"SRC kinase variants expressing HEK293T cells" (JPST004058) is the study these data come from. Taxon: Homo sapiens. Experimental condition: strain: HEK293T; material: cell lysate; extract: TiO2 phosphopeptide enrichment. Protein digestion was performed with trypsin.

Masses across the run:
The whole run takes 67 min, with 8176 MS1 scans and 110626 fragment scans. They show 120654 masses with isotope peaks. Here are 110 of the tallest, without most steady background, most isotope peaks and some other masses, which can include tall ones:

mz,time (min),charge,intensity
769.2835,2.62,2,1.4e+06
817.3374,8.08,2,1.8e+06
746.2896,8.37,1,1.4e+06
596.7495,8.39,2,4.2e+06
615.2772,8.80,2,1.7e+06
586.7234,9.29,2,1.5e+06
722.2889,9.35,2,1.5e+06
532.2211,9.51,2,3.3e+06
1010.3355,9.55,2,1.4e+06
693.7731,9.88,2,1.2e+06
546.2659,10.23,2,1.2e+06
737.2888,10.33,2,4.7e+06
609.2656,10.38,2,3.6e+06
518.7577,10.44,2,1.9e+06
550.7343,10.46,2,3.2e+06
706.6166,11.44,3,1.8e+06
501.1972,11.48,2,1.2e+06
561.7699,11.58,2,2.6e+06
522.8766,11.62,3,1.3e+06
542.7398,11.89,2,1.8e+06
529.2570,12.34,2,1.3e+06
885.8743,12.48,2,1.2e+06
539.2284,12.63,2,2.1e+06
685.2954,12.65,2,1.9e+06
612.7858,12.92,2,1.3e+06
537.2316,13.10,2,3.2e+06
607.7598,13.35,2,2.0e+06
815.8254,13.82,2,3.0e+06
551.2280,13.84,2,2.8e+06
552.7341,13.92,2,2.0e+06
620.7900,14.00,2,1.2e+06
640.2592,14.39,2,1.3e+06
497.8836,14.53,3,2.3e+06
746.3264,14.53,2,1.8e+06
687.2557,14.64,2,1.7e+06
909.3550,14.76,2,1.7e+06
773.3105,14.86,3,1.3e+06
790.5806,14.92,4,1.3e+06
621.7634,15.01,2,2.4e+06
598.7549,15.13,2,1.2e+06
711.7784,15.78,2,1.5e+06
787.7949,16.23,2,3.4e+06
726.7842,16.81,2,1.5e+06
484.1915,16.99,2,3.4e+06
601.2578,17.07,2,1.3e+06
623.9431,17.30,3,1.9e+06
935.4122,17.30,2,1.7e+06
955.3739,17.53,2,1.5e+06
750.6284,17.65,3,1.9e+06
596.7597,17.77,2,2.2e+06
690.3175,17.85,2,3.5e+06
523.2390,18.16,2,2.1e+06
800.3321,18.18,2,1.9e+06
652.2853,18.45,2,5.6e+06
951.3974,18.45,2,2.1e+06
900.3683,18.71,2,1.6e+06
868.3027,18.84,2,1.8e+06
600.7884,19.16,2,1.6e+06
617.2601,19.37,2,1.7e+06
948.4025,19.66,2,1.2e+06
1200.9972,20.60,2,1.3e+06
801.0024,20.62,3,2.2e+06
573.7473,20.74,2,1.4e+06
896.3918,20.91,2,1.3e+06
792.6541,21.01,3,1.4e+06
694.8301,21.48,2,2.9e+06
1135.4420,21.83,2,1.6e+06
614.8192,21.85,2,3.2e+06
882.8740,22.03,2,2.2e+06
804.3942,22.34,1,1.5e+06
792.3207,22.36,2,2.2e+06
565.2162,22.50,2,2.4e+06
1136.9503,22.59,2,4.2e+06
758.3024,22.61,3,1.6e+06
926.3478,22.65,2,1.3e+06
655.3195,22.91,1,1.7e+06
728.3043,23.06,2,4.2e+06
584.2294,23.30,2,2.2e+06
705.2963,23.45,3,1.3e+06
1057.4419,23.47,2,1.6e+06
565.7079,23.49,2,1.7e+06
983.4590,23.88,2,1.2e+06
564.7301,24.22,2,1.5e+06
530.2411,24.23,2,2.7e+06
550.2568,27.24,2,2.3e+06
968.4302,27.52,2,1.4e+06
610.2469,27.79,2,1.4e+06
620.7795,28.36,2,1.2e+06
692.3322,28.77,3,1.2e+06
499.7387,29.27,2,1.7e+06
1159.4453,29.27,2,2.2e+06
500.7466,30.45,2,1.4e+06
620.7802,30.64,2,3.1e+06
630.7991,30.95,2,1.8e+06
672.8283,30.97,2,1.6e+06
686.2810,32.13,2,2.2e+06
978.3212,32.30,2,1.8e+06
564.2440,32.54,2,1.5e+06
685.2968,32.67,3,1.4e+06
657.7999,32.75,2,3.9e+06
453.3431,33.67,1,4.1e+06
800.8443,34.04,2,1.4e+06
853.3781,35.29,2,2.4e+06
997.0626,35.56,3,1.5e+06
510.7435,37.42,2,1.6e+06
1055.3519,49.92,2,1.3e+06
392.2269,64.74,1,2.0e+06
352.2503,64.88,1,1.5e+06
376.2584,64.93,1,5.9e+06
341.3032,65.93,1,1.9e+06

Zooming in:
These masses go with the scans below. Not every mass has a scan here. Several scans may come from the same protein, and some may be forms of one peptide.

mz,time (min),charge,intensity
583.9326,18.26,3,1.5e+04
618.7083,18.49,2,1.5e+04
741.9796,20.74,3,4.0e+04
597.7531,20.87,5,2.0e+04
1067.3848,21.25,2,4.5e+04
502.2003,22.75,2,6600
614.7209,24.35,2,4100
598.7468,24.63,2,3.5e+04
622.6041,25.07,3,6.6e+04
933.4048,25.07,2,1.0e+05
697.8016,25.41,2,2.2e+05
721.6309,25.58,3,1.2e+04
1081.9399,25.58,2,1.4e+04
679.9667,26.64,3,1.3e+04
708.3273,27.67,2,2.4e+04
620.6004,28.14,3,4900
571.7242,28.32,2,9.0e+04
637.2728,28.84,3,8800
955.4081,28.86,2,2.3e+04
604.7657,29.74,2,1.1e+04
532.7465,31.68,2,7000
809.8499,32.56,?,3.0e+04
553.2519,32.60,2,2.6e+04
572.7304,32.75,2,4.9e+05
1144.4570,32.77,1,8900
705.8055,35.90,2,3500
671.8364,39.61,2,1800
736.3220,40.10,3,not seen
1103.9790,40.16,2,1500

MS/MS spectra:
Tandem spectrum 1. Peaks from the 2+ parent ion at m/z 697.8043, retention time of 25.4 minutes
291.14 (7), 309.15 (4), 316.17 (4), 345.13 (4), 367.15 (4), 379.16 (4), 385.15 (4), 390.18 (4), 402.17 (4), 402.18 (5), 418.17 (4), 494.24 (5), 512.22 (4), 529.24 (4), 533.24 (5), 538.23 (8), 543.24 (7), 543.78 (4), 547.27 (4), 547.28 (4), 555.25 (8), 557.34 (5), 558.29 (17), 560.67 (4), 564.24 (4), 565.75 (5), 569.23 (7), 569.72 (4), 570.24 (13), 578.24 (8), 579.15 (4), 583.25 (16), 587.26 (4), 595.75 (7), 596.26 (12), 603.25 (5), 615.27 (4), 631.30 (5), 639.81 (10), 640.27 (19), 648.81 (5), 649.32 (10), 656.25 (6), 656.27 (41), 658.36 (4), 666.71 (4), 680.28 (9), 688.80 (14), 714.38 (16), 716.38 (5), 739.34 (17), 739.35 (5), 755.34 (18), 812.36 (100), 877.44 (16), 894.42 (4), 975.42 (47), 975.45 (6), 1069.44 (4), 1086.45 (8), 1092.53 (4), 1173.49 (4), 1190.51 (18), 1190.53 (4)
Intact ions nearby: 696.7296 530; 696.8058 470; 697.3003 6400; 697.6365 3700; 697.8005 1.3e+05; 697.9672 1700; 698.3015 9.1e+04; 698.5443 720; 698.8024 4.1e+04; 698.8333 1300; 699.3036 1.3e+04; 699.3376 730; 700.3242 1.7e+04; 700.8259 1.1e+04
Peak identities:
512.22,y4
569.23,y5 +G
656.27,y6 +S
755.34,y7 +V
812.36,y8 +G
975.42,y9 +Y
1190.51,y11 +SQ
583.25,b5
640.27,b6 +G
739.34,b7 +V
558.29,y6-H3PO4
714.38,y8-H3PO4
877.44,y9-H3PO4
1086.45,y10-NH3
543.24,y10-H2O++
1092.53,y11-H3PO4
1173.49,y11-NH3
402.18,b4-H2O
555.25,a5
648.81,precursor-H3PO4++
688.80,precursor-H2O++
379.16,int. SQY
Best candidate: GFSQYGVSGS(+79.97)PTK (confidence 75%); else GFSQYGVSGSPT(+79.97)K (confidence 20%)
The peaks do not settle the modification site.
Source protein: GATOR2 complex protein MIOS (MIOS, Q9NXC5)

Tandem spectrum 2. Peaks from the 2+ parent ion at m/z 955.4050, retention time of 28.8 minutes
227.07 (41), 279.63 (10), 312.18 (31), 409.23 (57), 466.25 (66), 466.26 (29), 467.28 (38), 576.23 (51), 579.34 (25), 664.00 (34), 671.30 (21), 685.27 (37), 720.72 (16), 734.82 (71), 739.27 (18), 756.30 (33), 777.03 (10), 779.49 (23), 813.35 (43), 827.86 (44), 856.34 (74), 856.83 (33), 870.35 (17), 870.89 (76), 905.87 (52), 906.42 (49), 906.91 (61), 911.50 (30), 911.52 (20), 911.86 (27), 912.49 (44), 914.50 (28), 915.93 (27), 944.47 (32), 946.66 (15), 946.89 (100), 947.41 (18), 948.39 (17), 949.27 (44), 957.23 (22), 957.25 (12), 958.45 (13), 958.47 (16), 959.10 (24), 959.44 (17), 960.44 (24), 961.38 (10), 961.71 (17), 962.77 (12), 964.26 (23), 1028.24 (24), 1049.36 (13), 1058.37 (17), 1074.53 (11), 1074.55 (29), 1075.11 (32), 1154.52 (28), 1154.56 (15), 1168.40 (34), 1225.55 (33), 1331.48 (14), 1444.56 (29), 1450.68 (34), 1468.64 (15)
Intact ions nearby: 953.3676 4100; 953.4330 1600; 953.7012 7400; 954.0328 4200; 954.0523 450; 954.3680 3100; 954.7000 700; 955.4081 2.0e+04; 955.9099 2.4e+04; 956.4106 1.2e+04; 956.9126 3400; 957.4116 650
Peak identities:
312.18,y2 +HR
409.23,y3 +P
466.25,y4 +G
579.34,y5 +I
1154.52,y9
1225.55,y10 +A
1468.64,y12 +EN
734.82,y12++
856.34,y13++ +Y(+79.97)
905.87,y14++ +V
756.30,b6
1331.48,b10
1444.56,b11 +I
739.27,b6-NH3
906.42,precursor-H3PO4++
946.89,precursor-NH3++
906.91,precursor-H3PO4++ 13C
Best candidate: VVY(+79.97)ENAY(+79.97)GQFIGPHR (confidence 99%)
Source protein: Thioredoxin reductase 1, cytoplasmic (TXNRD1, Q16881)

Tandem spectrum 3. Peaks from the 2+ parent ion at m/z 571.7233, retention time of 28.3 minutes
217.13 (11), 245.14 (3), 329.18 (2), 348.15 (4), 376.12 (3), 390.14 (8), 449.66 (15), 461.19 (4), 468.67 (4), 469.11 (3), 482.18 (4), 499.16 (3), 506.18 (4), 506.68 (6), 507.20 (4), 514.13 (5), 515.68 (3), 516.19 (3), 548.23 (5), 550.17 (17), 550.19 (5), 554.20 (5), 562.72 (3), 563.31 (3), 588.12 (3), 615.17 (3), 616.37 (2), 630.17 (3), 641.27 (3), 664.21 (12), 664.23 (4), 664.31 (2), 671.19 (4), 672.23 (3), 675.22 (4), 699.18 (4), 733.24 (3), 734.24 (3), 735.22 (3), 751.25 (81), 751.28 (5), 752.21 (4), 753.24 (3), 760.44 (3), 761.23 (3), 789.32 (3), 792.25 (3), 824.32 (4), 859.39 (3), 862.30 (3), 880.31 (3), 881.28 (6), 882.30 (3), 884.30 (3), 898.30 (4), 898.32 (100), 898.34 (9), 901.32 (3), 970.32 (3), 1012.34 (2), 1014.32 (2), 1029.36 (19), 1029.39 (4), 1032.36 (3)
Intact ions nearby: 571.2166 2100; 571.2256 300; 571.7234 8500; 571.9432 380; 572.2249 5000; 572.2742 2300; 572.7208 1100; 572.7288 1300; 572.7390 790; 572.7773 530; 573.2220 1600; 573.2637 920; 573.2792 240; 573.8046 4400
Peak identities:
390.14,y2 +Y(+79.97)K
550.17,y3 +C(+57.02)
664.21,y4 +N
751.25,y5 +S
376.12,y5++
898.32,y6 +F
449.66,y6++
1029.36,y7 +M
245.14,b2 +LM
733.24,y5-H2O
880.31,y6-H2O
881.28,y6-NH3
1012.34,y7-NH3
506.18,y7-H2O++
506.68,y7-NH3++
217.13,a2
562.72,precursor-H2O++
Best candidate: LMFSNC(+57.02)Y(+79.97)K (confidence 99%)
Source protein: Bromodomain-containing protein 4 (BRD4, O60885) (or a close relative)

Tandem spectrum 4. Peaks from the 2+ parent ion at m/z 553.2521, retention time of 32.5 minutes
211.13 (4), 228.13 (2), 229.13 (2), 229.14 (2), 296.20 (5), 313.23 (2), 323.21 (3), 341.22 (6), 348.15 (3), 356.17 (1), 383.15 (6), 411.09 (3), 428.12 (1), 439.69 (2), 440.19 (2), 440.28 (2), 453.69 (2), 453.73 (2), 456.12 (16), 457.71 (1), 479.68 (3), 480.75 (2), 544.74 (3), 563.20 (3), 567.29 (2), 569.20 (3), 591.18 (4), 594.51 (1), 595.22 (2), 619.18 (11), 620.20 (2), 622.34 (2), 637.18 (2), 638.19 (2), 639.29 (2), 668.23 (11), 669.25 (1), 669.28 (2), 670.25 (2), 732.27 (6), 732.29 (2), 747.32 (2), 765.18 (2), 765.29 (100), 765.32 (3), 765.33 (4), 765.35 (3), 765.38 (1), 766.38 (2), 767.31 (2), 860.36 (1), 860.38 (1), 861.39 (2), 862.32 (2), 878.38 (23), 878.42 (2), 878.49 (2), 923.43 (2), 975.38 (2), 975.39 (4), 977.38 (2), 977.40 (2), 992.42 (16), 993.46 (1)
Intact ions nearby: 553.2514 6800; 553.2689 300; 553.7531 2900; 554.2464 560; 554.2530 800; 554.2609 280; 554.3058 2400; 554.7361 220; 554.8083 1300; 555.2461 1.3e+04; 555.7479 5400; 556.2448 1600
Peak identities:
668.23,y4
765.29,y5 +P
383.15,y5++
878.38,y6 +L
439.69,y6++
992.42,y7 +N
341.22,b3 +LNL
860.36,y6-H2O
975.38,y7-NH3
323.21,b3-H2O
313.23,a3
544.74,precursor-NH3++
456.12,int. PDY(+79.97)
619.18,int. PDY(+79.97)Y
440.19,y6++ 13C
Best candidate: LNLPDY(+79.97)YK (confidence 60%); else LNLPDYY(+79.97)K (confidence 35%)
The peaks do not settle the modification site.
Source protein: Bromodomain-containing protein 4 (BRD4, O60885)

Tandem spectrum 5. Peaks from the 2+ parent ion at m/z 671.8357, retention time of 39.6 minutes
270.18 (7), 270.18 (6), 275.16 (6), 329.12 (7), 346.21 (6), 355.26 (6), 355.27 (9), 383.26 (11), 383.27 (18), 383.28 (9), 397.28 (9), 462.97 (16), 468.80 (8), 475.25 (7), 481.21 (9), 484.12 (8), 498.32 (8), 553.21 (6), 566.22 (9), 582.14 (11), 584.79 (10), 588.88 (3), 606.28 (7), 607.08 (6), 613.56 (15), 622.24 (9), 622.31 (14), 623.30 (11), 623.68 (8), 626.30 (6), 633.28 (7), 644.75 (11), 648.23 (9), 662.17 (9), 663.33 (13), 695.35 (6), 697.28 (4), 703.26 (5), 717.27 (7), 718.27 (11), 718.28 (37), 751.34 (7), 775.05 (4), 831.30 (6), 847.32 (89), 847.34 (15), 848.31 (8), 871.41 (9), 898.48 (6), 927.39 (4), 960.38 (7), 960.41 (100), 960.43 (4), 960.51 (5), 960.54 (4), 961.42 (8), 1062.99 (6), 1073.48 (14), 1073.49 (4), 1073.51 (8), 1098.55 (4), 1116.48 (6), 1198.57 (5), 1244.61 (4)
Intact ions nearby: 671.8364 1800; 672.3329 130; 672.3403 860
Peak identities:
346.21,y3 +AQK
475.25,y4 +E
718.28,y5 +Y(+79.97)
847.32,y6 +E
960.41,y7 +L
1073.49,y8 +L
622.31,y10++ +GL
270.18,b3 +VGL
383.26,b4 +L
584.79,y9-H2O++
355.27,a4
663.33,precursor-NH3++
397.28,int. GLLL
Best candidate: VGLLLEY(+79.97)EAQK (confidence 99%)
Source protein: SPRY domain-containing protein 4 (SPRYD4, Q8WW59)

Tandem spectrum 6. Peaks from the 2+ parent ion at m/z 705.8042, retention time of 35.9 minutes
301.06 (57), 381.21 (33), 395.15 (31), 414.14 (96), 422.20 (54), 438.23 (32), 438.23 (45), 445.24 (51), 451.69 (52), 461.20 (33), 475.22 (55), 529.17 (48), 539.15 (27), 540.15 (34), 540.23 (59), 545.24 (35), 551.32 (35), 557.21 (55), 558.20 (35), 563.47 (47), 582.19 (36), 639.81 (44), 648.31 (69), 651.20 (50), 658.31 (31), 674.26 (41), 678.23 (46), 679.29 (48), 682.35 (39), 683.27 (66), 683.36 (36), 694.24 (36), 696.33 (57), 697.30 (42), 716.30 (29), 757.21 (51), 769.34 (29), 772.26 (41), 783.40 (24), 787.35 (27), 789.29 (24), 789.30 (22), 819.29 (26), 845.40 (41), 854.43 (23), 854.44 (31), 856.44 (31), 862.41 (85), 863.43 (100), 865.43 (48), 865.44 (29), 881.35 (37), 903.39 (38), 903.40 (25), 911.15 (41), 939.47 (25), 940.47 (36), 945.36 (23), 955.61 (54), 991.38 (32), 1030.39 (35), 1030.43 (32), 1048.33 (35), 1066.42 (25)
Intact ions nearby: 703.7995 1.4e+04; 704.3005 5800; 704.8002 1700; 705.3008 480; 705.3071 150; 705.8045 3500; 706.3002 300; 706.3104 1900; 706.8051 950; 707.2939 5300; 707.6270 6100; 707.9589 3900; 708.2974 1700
Peak identities:
381.21,y3 +FSK
438.23,y4 +G
551.32,y5 +I
682.35,y6 +M
783.40,y7 +T
854.44,y8 +A
1030.39,b9
539.15,b4-H2O
697.30,precursor-NH3++
Best candidate: DPY(+79.97)TATMIGFSK (confidence 75%); else DPYT(+79.97)ATMIGFSK (confidence 15%)
The peaks do not settle the modification site.
Source protein: TBC1 domain family member 15 (TBC1D15, Q8TC07)

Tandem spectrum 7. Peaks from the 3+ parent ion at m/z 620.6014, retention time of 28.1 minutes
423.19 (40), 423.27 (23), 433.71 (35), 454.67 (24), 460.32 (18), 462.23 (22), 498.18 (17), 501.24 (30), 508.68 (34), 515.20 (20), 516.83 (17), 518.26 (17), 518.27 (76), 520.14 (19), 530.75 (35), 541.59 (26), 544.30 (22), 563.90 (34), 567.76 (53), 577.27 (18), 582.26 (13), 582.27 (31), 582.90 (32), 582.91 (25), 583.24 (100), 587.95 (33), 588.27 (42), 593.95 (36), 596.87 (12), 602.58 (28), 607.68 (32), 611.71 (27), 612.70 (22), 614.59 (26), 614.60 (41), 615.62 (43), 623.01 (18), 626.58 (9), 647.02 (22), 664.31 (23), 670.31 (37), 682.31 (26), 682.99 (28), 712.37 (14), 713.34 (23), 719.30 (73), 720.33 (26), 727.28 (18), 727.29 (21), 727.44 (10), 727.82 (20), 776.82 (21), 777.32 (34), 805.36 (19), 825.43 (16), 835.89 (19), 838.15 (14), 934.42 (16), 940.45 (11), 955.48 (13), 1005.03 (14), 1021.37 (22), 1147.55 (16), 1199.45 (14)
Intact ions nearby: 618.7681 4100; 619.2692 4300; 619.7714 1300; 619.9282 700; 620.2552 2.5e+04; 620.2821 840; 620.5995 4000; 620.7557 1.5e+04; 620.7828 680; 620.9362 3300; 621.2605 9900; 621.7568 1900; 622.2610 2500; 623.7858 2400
Peak identities:
515.20,y3 +PY(+79.97)R
727.28,y5 +PD
1021.37,y7 +LT(+79.97)
719.30,y10++ +PYR
776.82,y11++ +D
563.90,y12+++ +H
582.90,y13+++ +G
423.19,b4
498.18,y3-NH3
670.31,y10-H3PO4++
727.82,y11-H3PO4++
518.27,b9-H3PO4++
587.95,precursor-H3PO4+++
614.60,precursor-H2O+++
777.32,y11++ 13C
Best candidate: LGHDPYRLT(+79.97)PDPY(+79.97)R (confidence 90%)
Source protein: Protein SON (SON, P18583)

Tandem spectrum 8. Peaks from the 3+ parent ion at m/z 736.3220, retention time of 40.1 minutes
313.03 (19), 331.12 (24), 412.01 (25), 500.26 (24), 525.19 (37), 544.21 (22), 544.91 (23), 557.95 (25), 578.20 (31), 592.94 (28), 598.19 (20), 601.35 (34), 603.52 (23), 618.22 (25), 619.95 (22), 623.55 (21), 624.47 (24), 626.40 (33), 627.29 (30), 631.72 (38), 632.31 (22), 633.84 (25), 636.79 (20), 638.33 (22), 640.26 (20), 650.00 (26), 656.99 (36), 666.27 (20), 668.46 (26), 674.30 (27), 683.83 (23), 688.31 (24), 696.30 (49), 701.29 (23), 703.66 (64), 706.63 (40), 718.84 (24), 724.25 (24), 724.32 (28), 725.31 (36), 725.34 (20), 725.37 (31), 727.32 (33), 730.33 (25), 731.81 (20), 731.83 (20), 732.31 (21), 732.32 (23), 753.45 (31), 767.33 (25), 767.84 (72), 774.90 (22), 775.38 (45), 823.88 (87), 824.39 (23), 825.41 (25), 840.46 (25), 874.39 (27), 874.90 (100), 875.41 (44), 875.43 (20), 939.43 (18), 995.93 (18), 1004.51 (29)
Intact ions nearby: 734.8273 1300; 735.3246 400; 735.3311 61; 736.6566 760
Peak identities:
696.30,y12++
731.81,y13++ +A
767.33,y14++ +A
823.88,y15++ +L
874.39,y16++ +T
995.93,y18++ +DQ
674.30,b6
825.41,y16-H3PO4++
727.32,b7-H2O
703.66,precursor-H3PO4+++
331.12,int. SDQ
Best candidate: ESDQTLAALLS(+79.97)PKES(+79.97)SGGEK (confidence 50%); else ESDQTLAALLS(+79.97)PKESS(+79.97)GGEK (confidence 30%); else ESDQTLAALLSPKES(+79.97)S(+79.97)GGEK (confidence 10%)
The peaks do not settle the modification site.
Source protein: Protein SON (SON, P18583)

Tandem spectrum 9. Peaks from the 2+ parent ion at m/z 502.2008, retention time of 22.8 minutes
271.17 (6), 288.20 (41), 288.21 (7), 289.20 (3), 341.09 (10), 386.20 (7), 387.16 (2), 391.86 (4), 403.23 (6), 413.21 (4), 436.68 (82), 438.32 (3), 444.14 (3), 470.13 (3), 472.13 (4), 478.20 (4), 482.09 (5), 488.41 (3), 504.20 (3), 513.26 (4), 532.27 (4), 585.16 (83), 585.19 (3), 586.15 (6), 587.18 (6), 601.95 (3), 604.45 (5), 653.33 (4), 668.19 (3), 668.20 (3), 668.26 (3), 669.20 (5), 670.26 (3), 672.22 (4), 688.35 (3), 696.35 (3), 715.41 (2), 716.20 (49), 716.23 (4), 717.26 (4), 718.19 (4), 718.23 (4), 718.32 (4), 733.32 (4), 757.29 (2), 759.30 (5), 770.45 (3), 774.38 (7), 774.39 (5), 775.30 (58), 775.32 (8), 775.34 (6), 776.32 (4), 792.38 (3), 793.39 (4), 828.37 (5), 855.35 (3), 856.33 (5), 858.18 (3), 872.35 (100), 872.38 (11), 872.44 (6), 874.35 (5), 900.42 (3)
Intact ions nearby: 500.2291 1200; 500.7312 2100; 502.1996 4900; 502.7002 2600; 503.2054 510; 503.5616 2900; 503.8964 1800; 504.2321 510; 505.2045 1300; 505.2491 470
Peak identities:
288.20,y2 +IR
403.23,y3 +D
532.27,y4 +E
775.30,y5 +Y(+79.97)
872.35,y6 +P
436.68,y6++
472.13,b3 +MPY(+79.97)
716.20,b5 +ED
271.17,y2-NH3
386.20,y3-NH3
757.29,y5-H2O
444.14,a3
341.09,int. PY(+79.97)
Best candidate: MPY(+79.97)EDIR (confidence 99%)
Source protein: Protein diaphanous homolog 2 (DIAPH2, O60879)

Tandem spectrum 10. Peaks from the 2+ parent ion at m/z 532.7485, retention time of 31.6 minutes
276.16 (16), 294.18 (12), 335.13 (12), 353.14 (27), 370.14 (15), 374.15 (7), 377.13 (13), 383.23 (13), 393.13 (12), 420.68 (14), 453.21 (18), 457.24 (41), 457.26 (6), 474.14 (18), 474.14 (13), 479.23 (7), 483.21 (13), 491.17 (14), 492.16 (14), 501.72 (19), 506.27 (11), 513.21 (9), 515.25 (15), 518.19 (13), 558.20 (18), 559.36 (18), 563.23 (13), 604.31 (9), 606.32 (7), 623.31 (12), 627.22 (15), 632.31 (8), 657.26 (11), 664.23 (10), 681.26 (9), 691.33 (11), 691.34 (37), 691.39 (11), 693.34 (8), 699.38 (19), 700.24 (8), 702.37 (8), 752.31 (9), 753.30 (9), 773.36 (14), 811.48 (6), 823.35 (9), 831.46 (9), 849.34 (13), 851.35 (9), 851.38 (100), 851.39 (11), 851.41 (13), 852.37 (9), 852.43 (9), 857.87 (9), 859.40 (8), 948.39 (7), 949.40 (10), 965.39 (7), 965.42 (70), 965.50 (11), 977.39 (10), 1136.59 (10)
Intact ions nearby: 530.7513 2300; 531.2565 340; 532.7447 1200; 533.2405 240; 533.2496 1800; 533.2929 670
Peak identities:
294.18,y2 +FK
457.24,y3 +Y
604.31,y4 +F
691.34,y5 +S
851.38,y6 +C(+57.02)
965.42,y7 +N
483.21,y7++
374.15,b3 +VNC(+57.02)
948.39,y7-NH3
753.30,b6-H2O
558.20,int. C(+57.02)SFY
Best candidate: VNC(+57.02)SFYFK (confidence 99%)
Source protein: Splicing factor U2AF 35 kDa subunit (U2AF1, Q01081) (or a close relative)

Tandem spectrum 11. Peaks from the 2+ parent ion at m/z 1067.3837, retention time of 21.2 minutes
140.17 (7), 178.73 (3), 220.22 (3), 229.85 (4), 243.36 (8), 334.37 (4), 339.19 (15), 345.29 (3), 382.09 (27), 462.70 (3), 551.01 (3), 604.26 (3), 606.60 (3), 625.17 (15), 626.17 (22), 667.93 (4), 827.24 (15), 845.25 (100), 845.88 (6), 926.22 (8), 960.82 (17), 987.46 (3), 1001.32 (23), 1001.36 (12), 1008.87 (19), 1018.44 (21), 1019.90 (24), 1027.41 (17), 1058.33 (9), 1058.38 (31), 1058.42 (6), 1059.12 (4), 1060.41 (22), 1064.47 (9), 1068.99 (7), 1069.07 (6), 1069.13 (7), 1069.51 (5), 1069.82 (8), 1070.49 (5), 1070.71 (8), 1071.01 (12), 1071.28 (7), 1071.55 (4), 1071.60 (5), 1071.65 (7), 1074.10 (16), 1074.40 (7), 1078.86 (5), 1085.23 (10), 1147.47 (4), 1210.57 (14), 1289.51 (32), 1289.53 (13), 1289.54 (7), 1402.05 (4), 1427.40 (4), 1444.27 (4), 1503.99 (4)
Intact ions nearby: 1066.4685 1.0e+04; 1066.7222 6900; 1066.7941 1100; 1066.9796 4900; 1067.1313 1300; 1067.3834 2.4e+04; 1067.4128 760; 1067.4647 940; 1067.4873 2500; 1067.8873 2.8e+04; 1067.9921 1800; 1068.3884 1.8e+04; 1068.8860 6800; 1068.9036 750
Peak identities: none
Best candidate: no reliable match

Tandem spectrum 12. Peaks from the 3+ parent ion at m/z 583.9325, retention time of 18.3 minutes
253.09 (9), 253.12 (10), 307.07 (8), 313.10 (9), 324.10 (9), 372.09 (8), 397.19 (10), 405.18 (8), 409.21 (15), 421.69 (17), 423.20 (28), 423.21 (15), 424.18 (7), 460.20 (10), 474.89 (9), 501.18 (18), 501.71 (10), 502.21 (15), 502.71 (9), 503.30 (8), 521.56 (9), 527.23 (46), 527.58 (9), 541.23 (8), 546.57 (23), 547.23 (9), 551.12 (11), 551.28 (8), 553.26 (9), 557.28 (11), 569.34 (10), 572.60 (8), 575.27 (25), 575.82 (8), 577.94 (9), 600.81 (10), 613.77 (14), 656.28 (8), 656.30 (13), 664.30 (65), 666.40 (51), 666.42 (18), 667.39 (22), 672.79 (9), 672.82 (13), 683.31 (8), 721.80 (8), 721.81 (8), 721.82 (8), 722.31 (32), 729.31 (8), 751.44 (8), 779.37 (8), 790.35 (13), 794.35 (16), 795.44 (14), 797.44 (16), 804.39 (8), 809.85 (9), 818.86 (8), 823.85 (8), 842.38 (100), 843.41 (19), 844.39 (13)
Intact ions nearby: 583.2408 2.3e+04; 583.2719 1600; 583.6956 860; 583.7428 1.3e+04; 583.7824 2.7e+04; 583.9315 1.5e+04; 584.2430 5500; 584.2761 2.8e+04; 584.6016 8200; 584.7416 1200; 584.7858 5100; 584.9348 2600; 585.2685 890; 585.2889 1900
Peak identities:
409.21,y3 +AYR
664.30,y10++
721.81,y11++ +D
790.35,y12++ +H
527.23,y12+++
818.86,y13++ +G
423.20,b4
460.20,b7++ +PY(+79.97)R
613.77,b10++ +LGH
809.85,y13-H2O++
405.18,b4-H2O
551.28,precursor-H3PO4+++
577.94,precursor-H2O+++
Best candidate: LGHDPY(+79.97)RLGHDAYR (confidence 98%)
Source protein: Protein SON (SON, P18583)

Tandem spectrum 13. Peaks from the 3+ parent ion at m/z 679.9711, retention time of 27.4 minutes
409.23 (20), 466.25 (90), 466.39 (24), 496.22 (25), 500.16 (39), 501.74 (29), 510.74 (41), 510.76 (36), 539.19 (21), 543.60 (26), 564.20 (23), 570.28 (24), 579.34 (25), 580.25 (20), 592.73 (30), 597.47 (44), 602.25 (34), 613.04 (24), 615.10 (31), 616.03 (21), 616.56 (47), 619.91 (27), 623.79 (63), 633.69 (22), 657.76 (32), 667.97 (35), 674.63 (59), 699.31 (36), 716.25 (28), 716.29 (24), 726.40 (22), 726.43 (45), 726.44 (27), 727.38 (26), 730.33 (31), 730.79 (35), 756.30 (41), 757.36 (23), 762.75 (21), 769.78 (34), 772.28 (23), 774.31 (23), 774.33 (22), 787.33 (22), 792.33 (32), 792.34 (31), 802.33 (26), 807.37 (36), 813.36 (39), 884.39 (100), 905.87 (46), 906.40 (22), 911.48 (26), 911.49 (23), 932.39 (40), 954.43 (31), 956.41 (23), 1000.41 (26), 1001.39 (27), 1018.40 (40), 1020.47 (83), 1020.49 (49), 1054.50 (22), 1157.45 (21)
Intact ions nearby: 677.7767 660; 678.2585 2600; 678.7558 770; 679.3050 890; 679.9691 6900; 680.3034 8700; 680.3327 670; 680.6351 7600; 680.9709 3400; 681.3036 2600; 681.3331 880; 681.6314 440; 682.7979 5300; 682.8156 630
Against scan 2, this peptide measures about 128.10 Da heavier. The peaks in common include that scan's y3, y4, y5 and y14++. Shifted by that mass: scan 2's b6 to 884.39 (b7 here).
Peak identities:
409.23,y3 +PHR
466.25,y4 +G
579.34,y5 +I
726.40,y6 +F
911.49,y8 +GQ
905.87,y14++
570.28,b4
699.31,b5 +E
813.36,b6 +N
884.39,b7 +A
564.20,b8++ +Y(+79.97)
592.73,b9++ +G
932.39,b15++
Best candidate: KVVY(+79.97)ENAY(+79.97)GQFIGPHR (confidence 99%)
Source protein: Thioredoxin reductase 1, cytoplasmic (TXNRD1, Q16881)

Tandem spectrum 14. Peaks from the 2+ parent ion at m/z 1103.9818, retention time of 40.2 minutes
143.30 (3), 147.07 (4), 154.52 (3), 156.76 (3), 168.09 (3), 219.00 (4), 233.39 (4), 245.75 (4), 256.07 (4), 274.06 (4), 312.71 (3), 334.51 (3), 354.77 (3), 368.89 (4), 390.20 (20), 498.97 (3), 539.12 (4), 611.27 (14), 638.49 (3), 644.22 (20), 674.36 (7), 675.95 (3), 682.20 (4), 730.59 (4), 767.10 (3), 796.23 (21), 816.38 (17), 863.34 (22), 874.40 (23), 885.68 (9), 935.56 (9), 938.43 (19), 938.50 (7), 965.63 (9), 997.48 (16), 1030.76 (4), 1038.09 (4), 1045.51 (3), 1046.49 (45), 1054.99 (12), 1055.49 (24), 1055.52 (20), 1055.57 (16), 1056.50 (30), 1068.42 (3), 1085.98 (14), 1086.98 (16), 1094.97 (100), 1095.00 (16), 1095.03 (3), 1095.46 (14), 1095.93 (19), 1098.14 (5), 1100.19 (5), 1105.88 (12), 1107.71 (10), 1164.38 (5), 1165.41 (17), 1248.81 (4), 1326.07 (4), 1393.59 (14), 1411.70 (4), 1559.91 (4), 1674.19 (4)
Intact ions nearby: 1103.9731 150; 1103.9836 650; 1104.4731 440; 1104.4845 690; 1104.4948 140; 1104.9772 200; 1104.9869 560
Peak identities:
390.20,y4
644.22,y6 +SS(+79.97)
1165.41,y10
874.40,y16++
938.43,y17++ +Q
816.38,b8
1054.99,precursor-H3PO4++
1094.97,precursor-H2O++
1095.46,precursor-NH3++
1055.49,precursor-H3PO4++ 13C
Best candidate: ESDQTLAALLS(+79.97)PKESS(+79.97)GGEK (confidence 50%); else ESDQTLAALLS(+79.97)PKES(+79.97)SGGEK (confidence 20%); else ESDQT(+79.97)LAALLSPKESS(+79.97)GGEK (confidence 5%); else ESDQTLAALLSPKES(+79.97)S(+79.97)GGEK (confidence 5%)
The peaks do not settle the modification site.
Source protein: Protein SON (SON, P18583), if the peptide is right

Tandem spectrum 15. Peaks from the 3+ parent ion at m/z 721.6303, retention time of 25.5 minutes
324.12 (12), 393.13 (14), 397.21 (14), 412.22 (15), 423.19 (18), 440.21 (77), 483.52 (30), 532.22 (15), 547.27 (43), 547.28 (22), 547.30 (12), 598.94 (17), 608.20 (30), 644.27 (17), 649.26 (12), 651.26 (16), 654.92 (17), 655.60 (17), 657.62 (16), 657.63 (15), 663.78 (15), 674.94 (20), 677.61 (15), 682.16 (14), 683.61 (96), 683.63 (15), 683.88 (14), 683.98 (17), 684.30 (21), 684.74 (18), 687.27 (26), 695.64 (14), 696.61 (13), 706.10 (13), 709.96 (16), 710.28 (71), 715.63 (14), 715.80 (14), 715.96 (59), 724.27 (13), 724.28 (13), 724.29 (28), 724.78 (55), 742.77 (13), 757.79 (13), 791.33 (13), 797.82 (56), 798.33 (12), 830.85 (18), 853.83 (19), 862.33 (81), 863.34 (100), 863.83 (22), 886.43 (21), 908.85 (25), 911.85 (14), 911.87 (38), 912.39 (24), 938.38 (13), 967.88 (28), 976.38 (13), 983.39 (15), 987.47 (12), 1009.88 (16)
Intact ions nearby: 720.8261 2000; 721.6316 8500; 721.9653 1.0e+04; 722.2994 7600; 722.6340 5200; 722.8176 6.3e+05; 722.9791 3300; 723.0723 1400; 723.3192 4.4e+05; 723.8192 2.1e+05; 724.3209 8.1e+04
Peak identities:
547.27,y5
886.43,y8 +TTH
987.47,y9 +T
644.27,y11++ +GY(+79.97)
724.28,y12++ +C(+57.02)
797.82,y13++ +F
862.33,y14++ +E
911.87,y15++ +V
976.38,y16++ +E
651.26,y16+++
683.61,y17+++ +P
440.21,b4
853.83,y14-NH3++
967.88,y16-NH3++
324.12,b3-NH3
423.19,b4-NH3
412.22,a4
715.63,precursor-H2O+++
715.96,precursor-NH3+++
Best candidate: NPEVEFC(+57.02)GY(+79.97)TTTHPSESK (confidence 99%)
Source protein: DNA-directed RNA polymerases I and III subunit RPAC2 (POLR1D, P0DPB6)

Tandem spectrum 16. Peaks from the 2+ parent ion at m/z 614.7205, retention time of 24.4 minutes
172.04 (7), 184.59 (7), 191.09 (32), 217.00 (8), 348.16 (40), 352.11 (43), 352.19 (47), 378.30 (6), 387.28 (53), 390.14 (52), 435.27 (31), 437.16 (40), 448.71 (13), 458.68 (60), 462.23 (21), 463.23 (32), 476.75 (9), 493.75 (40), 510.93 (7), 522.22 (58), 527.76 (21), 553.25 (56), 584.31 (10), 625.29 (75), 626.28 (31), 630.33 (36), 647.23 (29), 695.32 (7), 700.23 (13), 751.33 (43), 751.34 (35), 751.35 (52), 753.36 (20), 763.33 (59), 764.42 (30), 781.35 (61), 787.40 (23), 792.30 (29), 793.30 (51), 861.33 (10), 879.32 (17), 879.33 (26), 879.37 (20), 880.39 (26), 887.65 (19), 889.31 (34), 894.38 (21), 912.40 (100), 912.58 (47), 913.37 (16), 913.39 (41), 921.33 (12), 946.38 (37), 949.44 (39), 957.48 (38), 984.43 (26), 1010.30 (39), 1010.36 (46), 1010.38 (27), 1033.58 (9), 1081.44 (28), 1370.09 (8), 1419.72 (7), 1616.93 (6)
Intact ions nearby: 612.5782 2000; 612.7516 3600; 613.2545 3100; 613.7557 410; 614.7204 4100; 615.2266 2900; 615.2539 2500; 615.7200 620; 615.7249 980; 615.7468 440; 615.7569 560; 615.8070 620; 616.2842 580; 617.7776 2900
Peak identities:
462.23,y4
625.29,y5 +Y
792.30,y6 +S(+79.97)
879.32,y7 +S
1010.36,y8 +M
437.16,b4
781.35,y7-H3PO4
861.33,y7-H2O
912.40,y8-H3PO4
522.22,y9-H3PO4++
Best candidate: SMMSS(+79.97)YTADR (confidence 90%); else SMMS(+79.97)SYTADR (confidence 5%)
The peaks do not settle the modification site.
Source protein: Protein SON (SON, P18583)

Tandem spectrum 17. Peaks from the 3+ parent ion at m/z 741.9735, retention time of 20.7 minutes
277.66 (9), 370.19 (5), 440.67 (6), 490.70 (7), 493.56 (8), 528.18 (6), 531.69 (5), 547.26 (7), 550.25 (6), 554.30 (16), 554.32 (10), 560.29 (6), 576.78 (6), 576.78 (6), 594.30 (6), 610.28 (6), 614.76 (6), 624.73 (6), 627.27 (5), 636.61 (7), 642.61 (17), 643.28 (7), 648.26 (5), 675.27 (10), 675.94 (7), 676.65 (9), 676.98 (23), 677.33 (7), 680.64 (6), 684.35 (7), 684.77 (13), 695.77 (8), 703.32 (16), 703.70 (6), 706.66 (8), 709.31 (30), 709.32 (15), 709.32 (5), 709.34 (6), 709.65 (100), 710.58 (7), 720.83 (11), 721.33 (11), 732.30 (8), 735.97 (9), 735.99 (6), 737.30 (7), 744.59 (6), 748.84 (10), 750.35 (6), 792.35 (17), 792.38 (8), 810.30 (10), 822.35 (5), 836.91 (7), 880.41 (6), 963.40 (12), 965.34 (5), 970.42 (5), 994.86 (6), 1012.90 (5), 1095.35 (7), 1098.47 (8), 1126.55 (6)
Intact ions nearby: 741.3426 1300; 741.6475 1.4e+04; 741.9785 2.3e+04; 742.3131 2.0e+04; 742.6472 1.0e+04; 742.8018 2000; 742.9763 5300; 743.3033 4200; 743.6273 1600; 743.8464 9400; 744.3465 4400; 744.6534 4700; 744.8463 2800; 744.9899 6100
Peak identities: none
Best candidate: no reliable match

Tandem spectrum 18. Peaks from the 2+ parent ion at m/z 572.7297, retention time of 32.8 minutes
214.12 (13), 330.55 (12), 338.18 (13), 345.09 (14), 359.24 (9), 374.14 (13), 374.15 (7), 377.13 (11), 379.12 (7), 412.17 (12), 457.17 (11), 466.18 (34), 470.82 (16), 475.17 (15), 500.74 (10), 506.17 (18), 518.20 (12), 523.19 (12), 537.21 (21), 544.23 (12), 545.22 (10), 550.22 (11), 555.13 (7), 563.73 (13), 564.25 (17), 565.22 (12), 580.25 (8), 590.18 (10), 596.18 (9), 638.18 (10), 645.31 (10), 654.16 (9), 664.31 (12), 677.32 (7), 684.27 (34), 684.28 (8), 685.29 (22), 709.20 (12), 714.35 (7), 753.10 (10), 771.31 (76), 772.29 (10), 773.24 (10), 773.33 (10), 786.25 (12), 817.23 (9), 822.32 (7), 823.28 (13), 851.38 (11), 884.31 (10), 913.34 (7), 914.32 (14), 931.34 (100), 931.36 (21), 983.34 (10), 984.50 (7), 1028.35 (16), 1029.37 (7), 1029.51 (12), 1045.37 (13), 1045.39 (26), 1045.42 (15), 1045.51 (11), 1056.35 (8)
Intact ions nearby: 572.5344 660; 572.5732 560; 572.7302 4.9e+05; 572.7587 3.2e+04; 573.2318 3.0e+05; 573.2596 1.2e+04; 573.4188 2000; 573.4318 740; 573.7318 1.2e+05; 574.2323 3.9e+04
Compared with scan 10, this peptide measures about 79.96 Da heavier. Shared peaks include scan 10's b3. Moved by the same mass: that scan's y3 to 537.21, y4 to 684.28, y5 to 771.31, y6 to 931.34, y7 to 1045.39.
Peak identities:
537.21,y3 +Y(+79.97)FK
684.28,y4 +F
771.31,y5 +S
931.34,y6 +C(+57.02)
466.18,y6++
1045.39,y7 +N
523.19,y7++
214.12,b2 +VN
374.15,b3 +C(+57.02)
913.34,y6-H2O
914.32,y6-NH3
457.17,y6-H2O++
1028.35,y7-NH3
563.73,precursor-H2O++
Best candidate: VNC(+57.02)SFY(+79.97)FK (confidence 99%)
Source protein: Splicing factor U2AF 35 kDa subunit (U2AF1, Q01081) (or a close relative)

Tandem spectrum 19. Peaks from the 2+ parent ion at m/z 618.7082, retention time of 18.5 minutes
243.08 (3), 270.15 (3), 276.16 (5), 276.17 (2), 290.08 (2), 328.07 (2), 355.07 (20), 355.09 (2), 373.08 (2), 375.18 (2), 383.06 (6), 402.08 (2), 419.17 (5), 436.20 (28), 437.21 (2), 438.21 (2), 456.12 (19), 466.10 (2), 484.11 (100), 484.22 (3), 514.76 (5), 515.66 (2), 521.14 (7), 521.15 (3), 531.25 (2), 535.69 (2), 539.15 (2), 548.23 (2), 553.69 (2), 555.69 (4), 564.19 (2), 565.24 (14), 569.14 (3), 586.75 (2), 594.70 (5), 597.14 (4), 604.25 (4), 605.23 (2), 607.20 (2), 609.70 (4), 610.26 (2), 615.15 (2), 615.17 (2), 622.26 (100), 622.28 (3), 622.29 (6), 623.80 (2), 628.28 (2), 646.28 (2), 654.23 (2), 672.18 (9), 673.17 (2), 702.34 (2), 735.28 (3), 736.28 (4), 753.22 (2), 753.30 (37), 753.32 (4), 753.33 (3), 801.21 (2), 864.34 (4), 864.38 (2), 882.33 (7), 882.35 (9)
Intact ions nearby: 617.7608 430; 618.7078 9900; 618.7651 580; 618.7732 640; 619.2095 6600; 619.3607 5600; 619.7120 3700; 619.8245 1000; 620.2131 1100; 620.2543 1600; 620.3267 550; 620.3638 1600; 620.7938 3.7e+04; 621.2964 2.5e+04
Peak identities:
276.17,y2 +TR
436.20,y3 +C(+57.02)
565.24,y4 +E
622.26,y5 +G
753.30,y6 +M
882.35,y7 +E
355.07,b2 +(-17.03)-QY(+79.97)
484.11,b3 +E
615.15,b4 +M
672.18,b5 +G
801.21,b6 +E
419.17,y3-NH3
604.25,y5-H2O
605.23,y5-NH3
735.28,y6-H2O
736.28,y6-NH3
864.34,y7-H2O
466.10,b3-H2O
597.14,b4-H2O
456.12,a3
609.70,precursor-H2O++
373.08,int. Y(+79.97)E
Best candidate: (-17.03)-QY(+79.97)EMGEC(+57.02)TR (confidence 99%)
Source protein: Splicing factor U2AF 35 kDa subunit (U2AF1, Q01081) (or a close relative)

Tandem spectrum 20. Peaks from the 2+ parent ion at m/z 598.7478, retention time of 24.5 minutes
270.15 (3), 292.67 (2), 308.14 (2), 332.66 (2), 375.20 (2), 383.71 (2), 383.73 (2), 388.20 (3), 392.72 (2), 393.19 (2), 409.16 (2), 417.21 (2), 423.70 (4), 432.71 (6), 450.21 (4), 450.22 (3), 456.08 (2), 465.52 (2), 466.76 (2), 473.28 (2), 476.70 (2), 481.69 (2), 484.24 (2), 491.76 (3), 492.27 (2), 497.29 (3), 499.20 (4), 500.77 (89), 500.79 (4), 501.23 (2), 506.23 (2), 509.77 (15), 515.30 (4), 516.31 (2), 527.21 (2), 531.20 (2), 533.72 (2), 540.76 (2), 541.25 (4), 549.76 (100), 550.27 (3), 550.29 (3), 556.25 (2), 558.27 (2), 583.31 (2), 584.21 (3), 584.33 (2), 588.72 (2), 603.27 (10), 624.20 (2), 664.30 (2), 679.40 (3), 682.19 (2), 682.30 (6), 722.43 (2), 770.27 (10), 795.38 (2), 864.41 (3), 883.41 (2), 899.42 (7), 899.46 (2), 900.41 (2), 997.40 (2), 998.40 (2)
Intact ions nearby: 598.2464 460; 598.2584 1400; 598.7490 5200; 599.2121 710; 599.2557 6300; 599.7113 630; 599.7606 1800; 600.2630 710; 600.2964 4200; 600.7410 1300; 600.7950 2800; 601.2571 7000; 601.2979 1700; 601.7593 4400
Peak identities:
515.30,y4
682.30,y5 +S(+79.97)
795.38,y6 +I
481.69,y7++ +S(+79.97)
682.19,b5
497.29,y4-H2O
584.33,y5-H3PO4
664.30,y5-H2O
292.67,y5-H3PO4++
864.41,y7-H3PO4
432.71,y7-H3PO4++
417.21,b4-H3PO4
584.21,b5-H3PO4
549.76,precursor-H3PO4++
Best candidate: SFS(+79.97)IS(+79.97)PSRR (confidence 95%)
Source protein: Protein SON (SON, P18583)

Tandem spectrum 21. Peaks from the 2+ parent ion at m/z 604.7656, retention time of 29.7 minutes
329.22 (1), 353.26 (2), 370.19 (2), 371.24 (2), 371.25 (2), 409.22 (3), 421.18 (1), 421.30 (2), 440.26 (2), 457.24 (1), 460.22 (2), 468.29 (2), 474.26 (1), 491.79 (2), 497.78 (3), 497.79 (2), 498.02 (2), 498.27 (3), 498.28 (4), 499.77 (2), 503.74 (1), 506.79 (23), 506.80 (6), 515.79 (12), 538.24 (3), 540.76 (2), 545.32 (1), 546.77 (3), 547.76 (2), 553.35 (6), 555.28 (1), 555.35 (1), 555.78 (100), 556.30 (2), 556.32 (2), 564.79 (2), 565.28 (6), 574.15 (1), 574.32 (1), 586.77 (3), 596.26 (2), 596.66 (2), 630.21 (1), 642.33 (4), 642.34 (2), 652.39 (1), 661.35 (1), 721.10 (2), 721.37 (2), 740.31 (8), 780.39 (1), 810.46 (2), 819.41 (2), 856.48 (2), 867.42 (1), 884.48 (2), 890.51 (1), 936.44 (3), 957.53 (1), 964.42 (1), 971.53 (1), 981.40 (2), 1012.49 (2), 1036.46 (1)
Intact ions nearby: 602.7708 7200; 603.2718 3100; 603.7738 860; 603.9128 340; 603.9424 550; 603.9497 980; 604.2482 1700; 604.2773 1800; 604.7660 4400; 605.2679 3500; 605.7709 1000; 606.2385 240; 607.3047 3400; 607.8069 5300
Peak identities:
371.24,y3 +PVR
538.24,y4 +S(+79.97)
440.26,y4-H3PO4
553.35,y5-H3PO4
867.42,y7-H3PO4
460.22,b4-H3PO4
740.31,b6-H3PO4
936.44,b8-H3PO4
555.78,precursor-H3PO4++
596.26,precursor-NH3++
Best candidate: RSFS(+79.97)IS(+79.97)PVR (confidence 85%); else RS(+79.97)FSIS(+79.97)PVR (confidence 15%)
The peaks do not settle the modification site.
Source protein: Protein SON (SON, P18583)

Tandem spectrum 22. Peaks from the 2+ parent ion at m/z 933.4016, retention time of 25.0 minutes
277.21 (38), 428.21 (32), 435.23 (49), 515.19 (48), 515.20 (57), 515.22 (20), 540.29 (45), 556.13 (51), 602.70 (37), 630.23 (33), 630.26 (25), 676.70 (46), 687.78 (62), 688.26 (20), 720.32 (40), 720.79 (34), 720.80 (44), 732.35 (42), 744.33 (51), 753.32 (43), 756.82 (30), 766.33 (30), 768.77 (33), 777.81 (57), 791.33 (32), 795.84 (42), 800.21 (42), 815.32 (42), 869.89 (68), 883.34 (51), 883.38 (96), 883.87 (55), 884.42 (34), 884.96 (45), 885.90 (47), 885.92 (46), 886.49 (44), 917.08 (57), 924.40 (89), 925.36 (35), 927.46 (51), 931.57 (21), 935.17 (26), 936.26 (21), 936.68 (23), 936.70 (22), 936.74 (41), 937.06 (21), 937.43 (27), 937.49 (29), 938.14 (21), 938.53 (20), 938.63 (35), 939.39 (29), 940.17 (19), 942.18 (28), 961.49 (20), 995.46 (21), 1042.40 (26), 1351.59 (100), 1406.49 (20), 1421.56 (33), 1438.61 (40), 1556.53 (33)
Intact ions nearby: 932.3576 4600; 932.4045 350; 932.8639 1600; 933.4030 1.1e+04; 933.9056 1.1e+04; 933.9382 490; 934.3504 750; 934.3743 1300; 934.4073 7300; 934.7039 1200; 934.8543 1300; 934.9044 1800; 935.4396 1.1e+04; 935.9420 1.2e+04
Peak identities:
515.20,y3 +PY(+79.97)R
630.23,y4 +D
1438.61,y10
428.21,b4
924.40,b7 +PY(+79.97)R
1351.59,b11
925.36,y7-NH3
1421.56,y10-NH3
884.42,precursor-H3PO4++
Best candidate: LAQDPY(+79.97)RLAQDPY(+79.97)R (confidence 90%)
Source protein: Protein SON (SON, P18583)

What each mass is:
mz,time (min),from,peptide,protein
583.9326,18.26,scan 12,LGHDPY(+79.97)RLGHDAYR,SON
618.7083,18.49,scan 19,(-17.03)-QY(+79.97)EMGEC(+57.02)TR,U2AF1 (or a close relative)
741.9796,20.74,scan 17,unassigned,-
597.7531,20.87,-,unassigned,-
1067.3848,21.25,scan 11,unassigned,-
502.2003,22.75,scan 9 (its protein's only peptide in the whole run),MPY(+79.97)EDIR,DIAPH2 (rests on one peptide)
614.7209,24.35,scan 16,SMMSS(+79.97)YTADR (site uncertain),SON
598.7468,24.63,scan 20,SFS(+79.97)IS(+79.97)PSRR,SON
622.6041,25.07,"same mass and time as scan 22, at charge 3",LAQDPY(+79.97)RLAQDPY(+79.97)R,SON
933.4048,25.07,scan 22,LAQDPY(+79.97)RLAQDPY(+79.97)R,SON
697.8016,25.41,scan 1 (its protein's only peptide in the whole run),GFSQYGVSGS(+79.97)PTK (site uncertain),MIOS (rests on one peptide)
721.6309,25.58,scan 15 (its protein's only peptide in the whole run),NPEVEFC(+57.02)GY(+79.97)TTTHPSESK,POLR1D (rests on one peptide)
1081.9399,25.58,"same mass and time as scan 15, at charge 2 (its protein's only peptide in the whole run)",NPEVEFC(+57.02)GY(+79.97)TTTHPSESK,POLR1D (rests on one peptide)
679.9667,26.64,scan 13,KVVY(+79.97)ENAY(+79.97)GQFIGPHR,TXNRD1
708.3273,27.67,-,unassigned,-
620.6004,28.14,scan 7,LGHDPYRLT(+79.97)PDPY(+79.97)R,SON
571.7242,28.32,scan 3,LMFSNC(+57.02)Y(+79.97)K,BRD4 (or a close relative)
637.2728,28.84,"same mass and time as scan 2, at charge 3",VVY(+79.97)ENAY(+79.97)GQFIGPHR,TXNRD1
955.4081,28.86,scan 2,VVY(+79.97)ENAY(+79.97)GQFIGPHR,TXNRD1
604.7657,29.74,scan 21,RSFS(+79.97)IS(+79.97)PVR (site uncertain),SON
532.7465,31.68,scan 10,VNC(+57.02)SFYFK,U2AF1 (or a close relative)
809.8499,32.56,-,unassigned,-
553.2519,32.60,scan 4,LNLPDY(+79.97)YK (site uncertain),BRD4
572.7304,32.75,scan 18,VNC(+57.02)SFY(+79.97)FK,U2AF1 (or a close relative)
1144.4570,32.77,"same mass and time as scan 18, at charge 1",VNC(+57.02)SFY(+79.97)FK,U2AF1 (or a close relative)
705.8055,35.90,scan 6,DPY(+79.97)TATMIGFSK (site uncertain),TBC1D15
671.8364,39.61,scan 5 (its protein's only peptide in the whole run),VGLLLEY(+79.97)EAQK,SPRYD4 (rests on one peptide)
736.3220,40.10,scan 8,ESDQTLAALLS(+79.97)PKES(+79.97)SGGEK (site uncertain),SON
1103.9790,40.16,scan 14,ESDQTLAALLS(+79.97)PKESS(+79.97)GGEK (only a guess),"SON, if the peptide is right"

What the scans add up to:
- Scans 2 and 13: 2 peptides of Thioredoxin reductase 1, cytoplasmic (TXNRD1, Q16881). These scans cover residues 274-289 of its 649 residues.
- Scans 3 and 4: 2 peptides of Bromodomain-containing protein 4 (BRD4, O60885). These scans cover residues 92-99 and 424-431 of its 1362 residues. 1 of the peptides could also come from a close relative.
- Scans 7, 8, 12, 16, 20, 21 and 22: 7 peptides of Protein SON (SON, P18583). These scans cover residues 916-943, 951-964, 1113-1122, 1687-1706, 1948-1956 and 2008-2016 of its 2426 residues. Scan 14 may belong here too.
- Scans 10, 18 and 19: 2 peptides of Splicing factor U2AF 35 kDa subunit (U2AF1, Q01081). These scans cover residues 16-23 and 157-165 of its 240 residues. Each could also come from a close relative.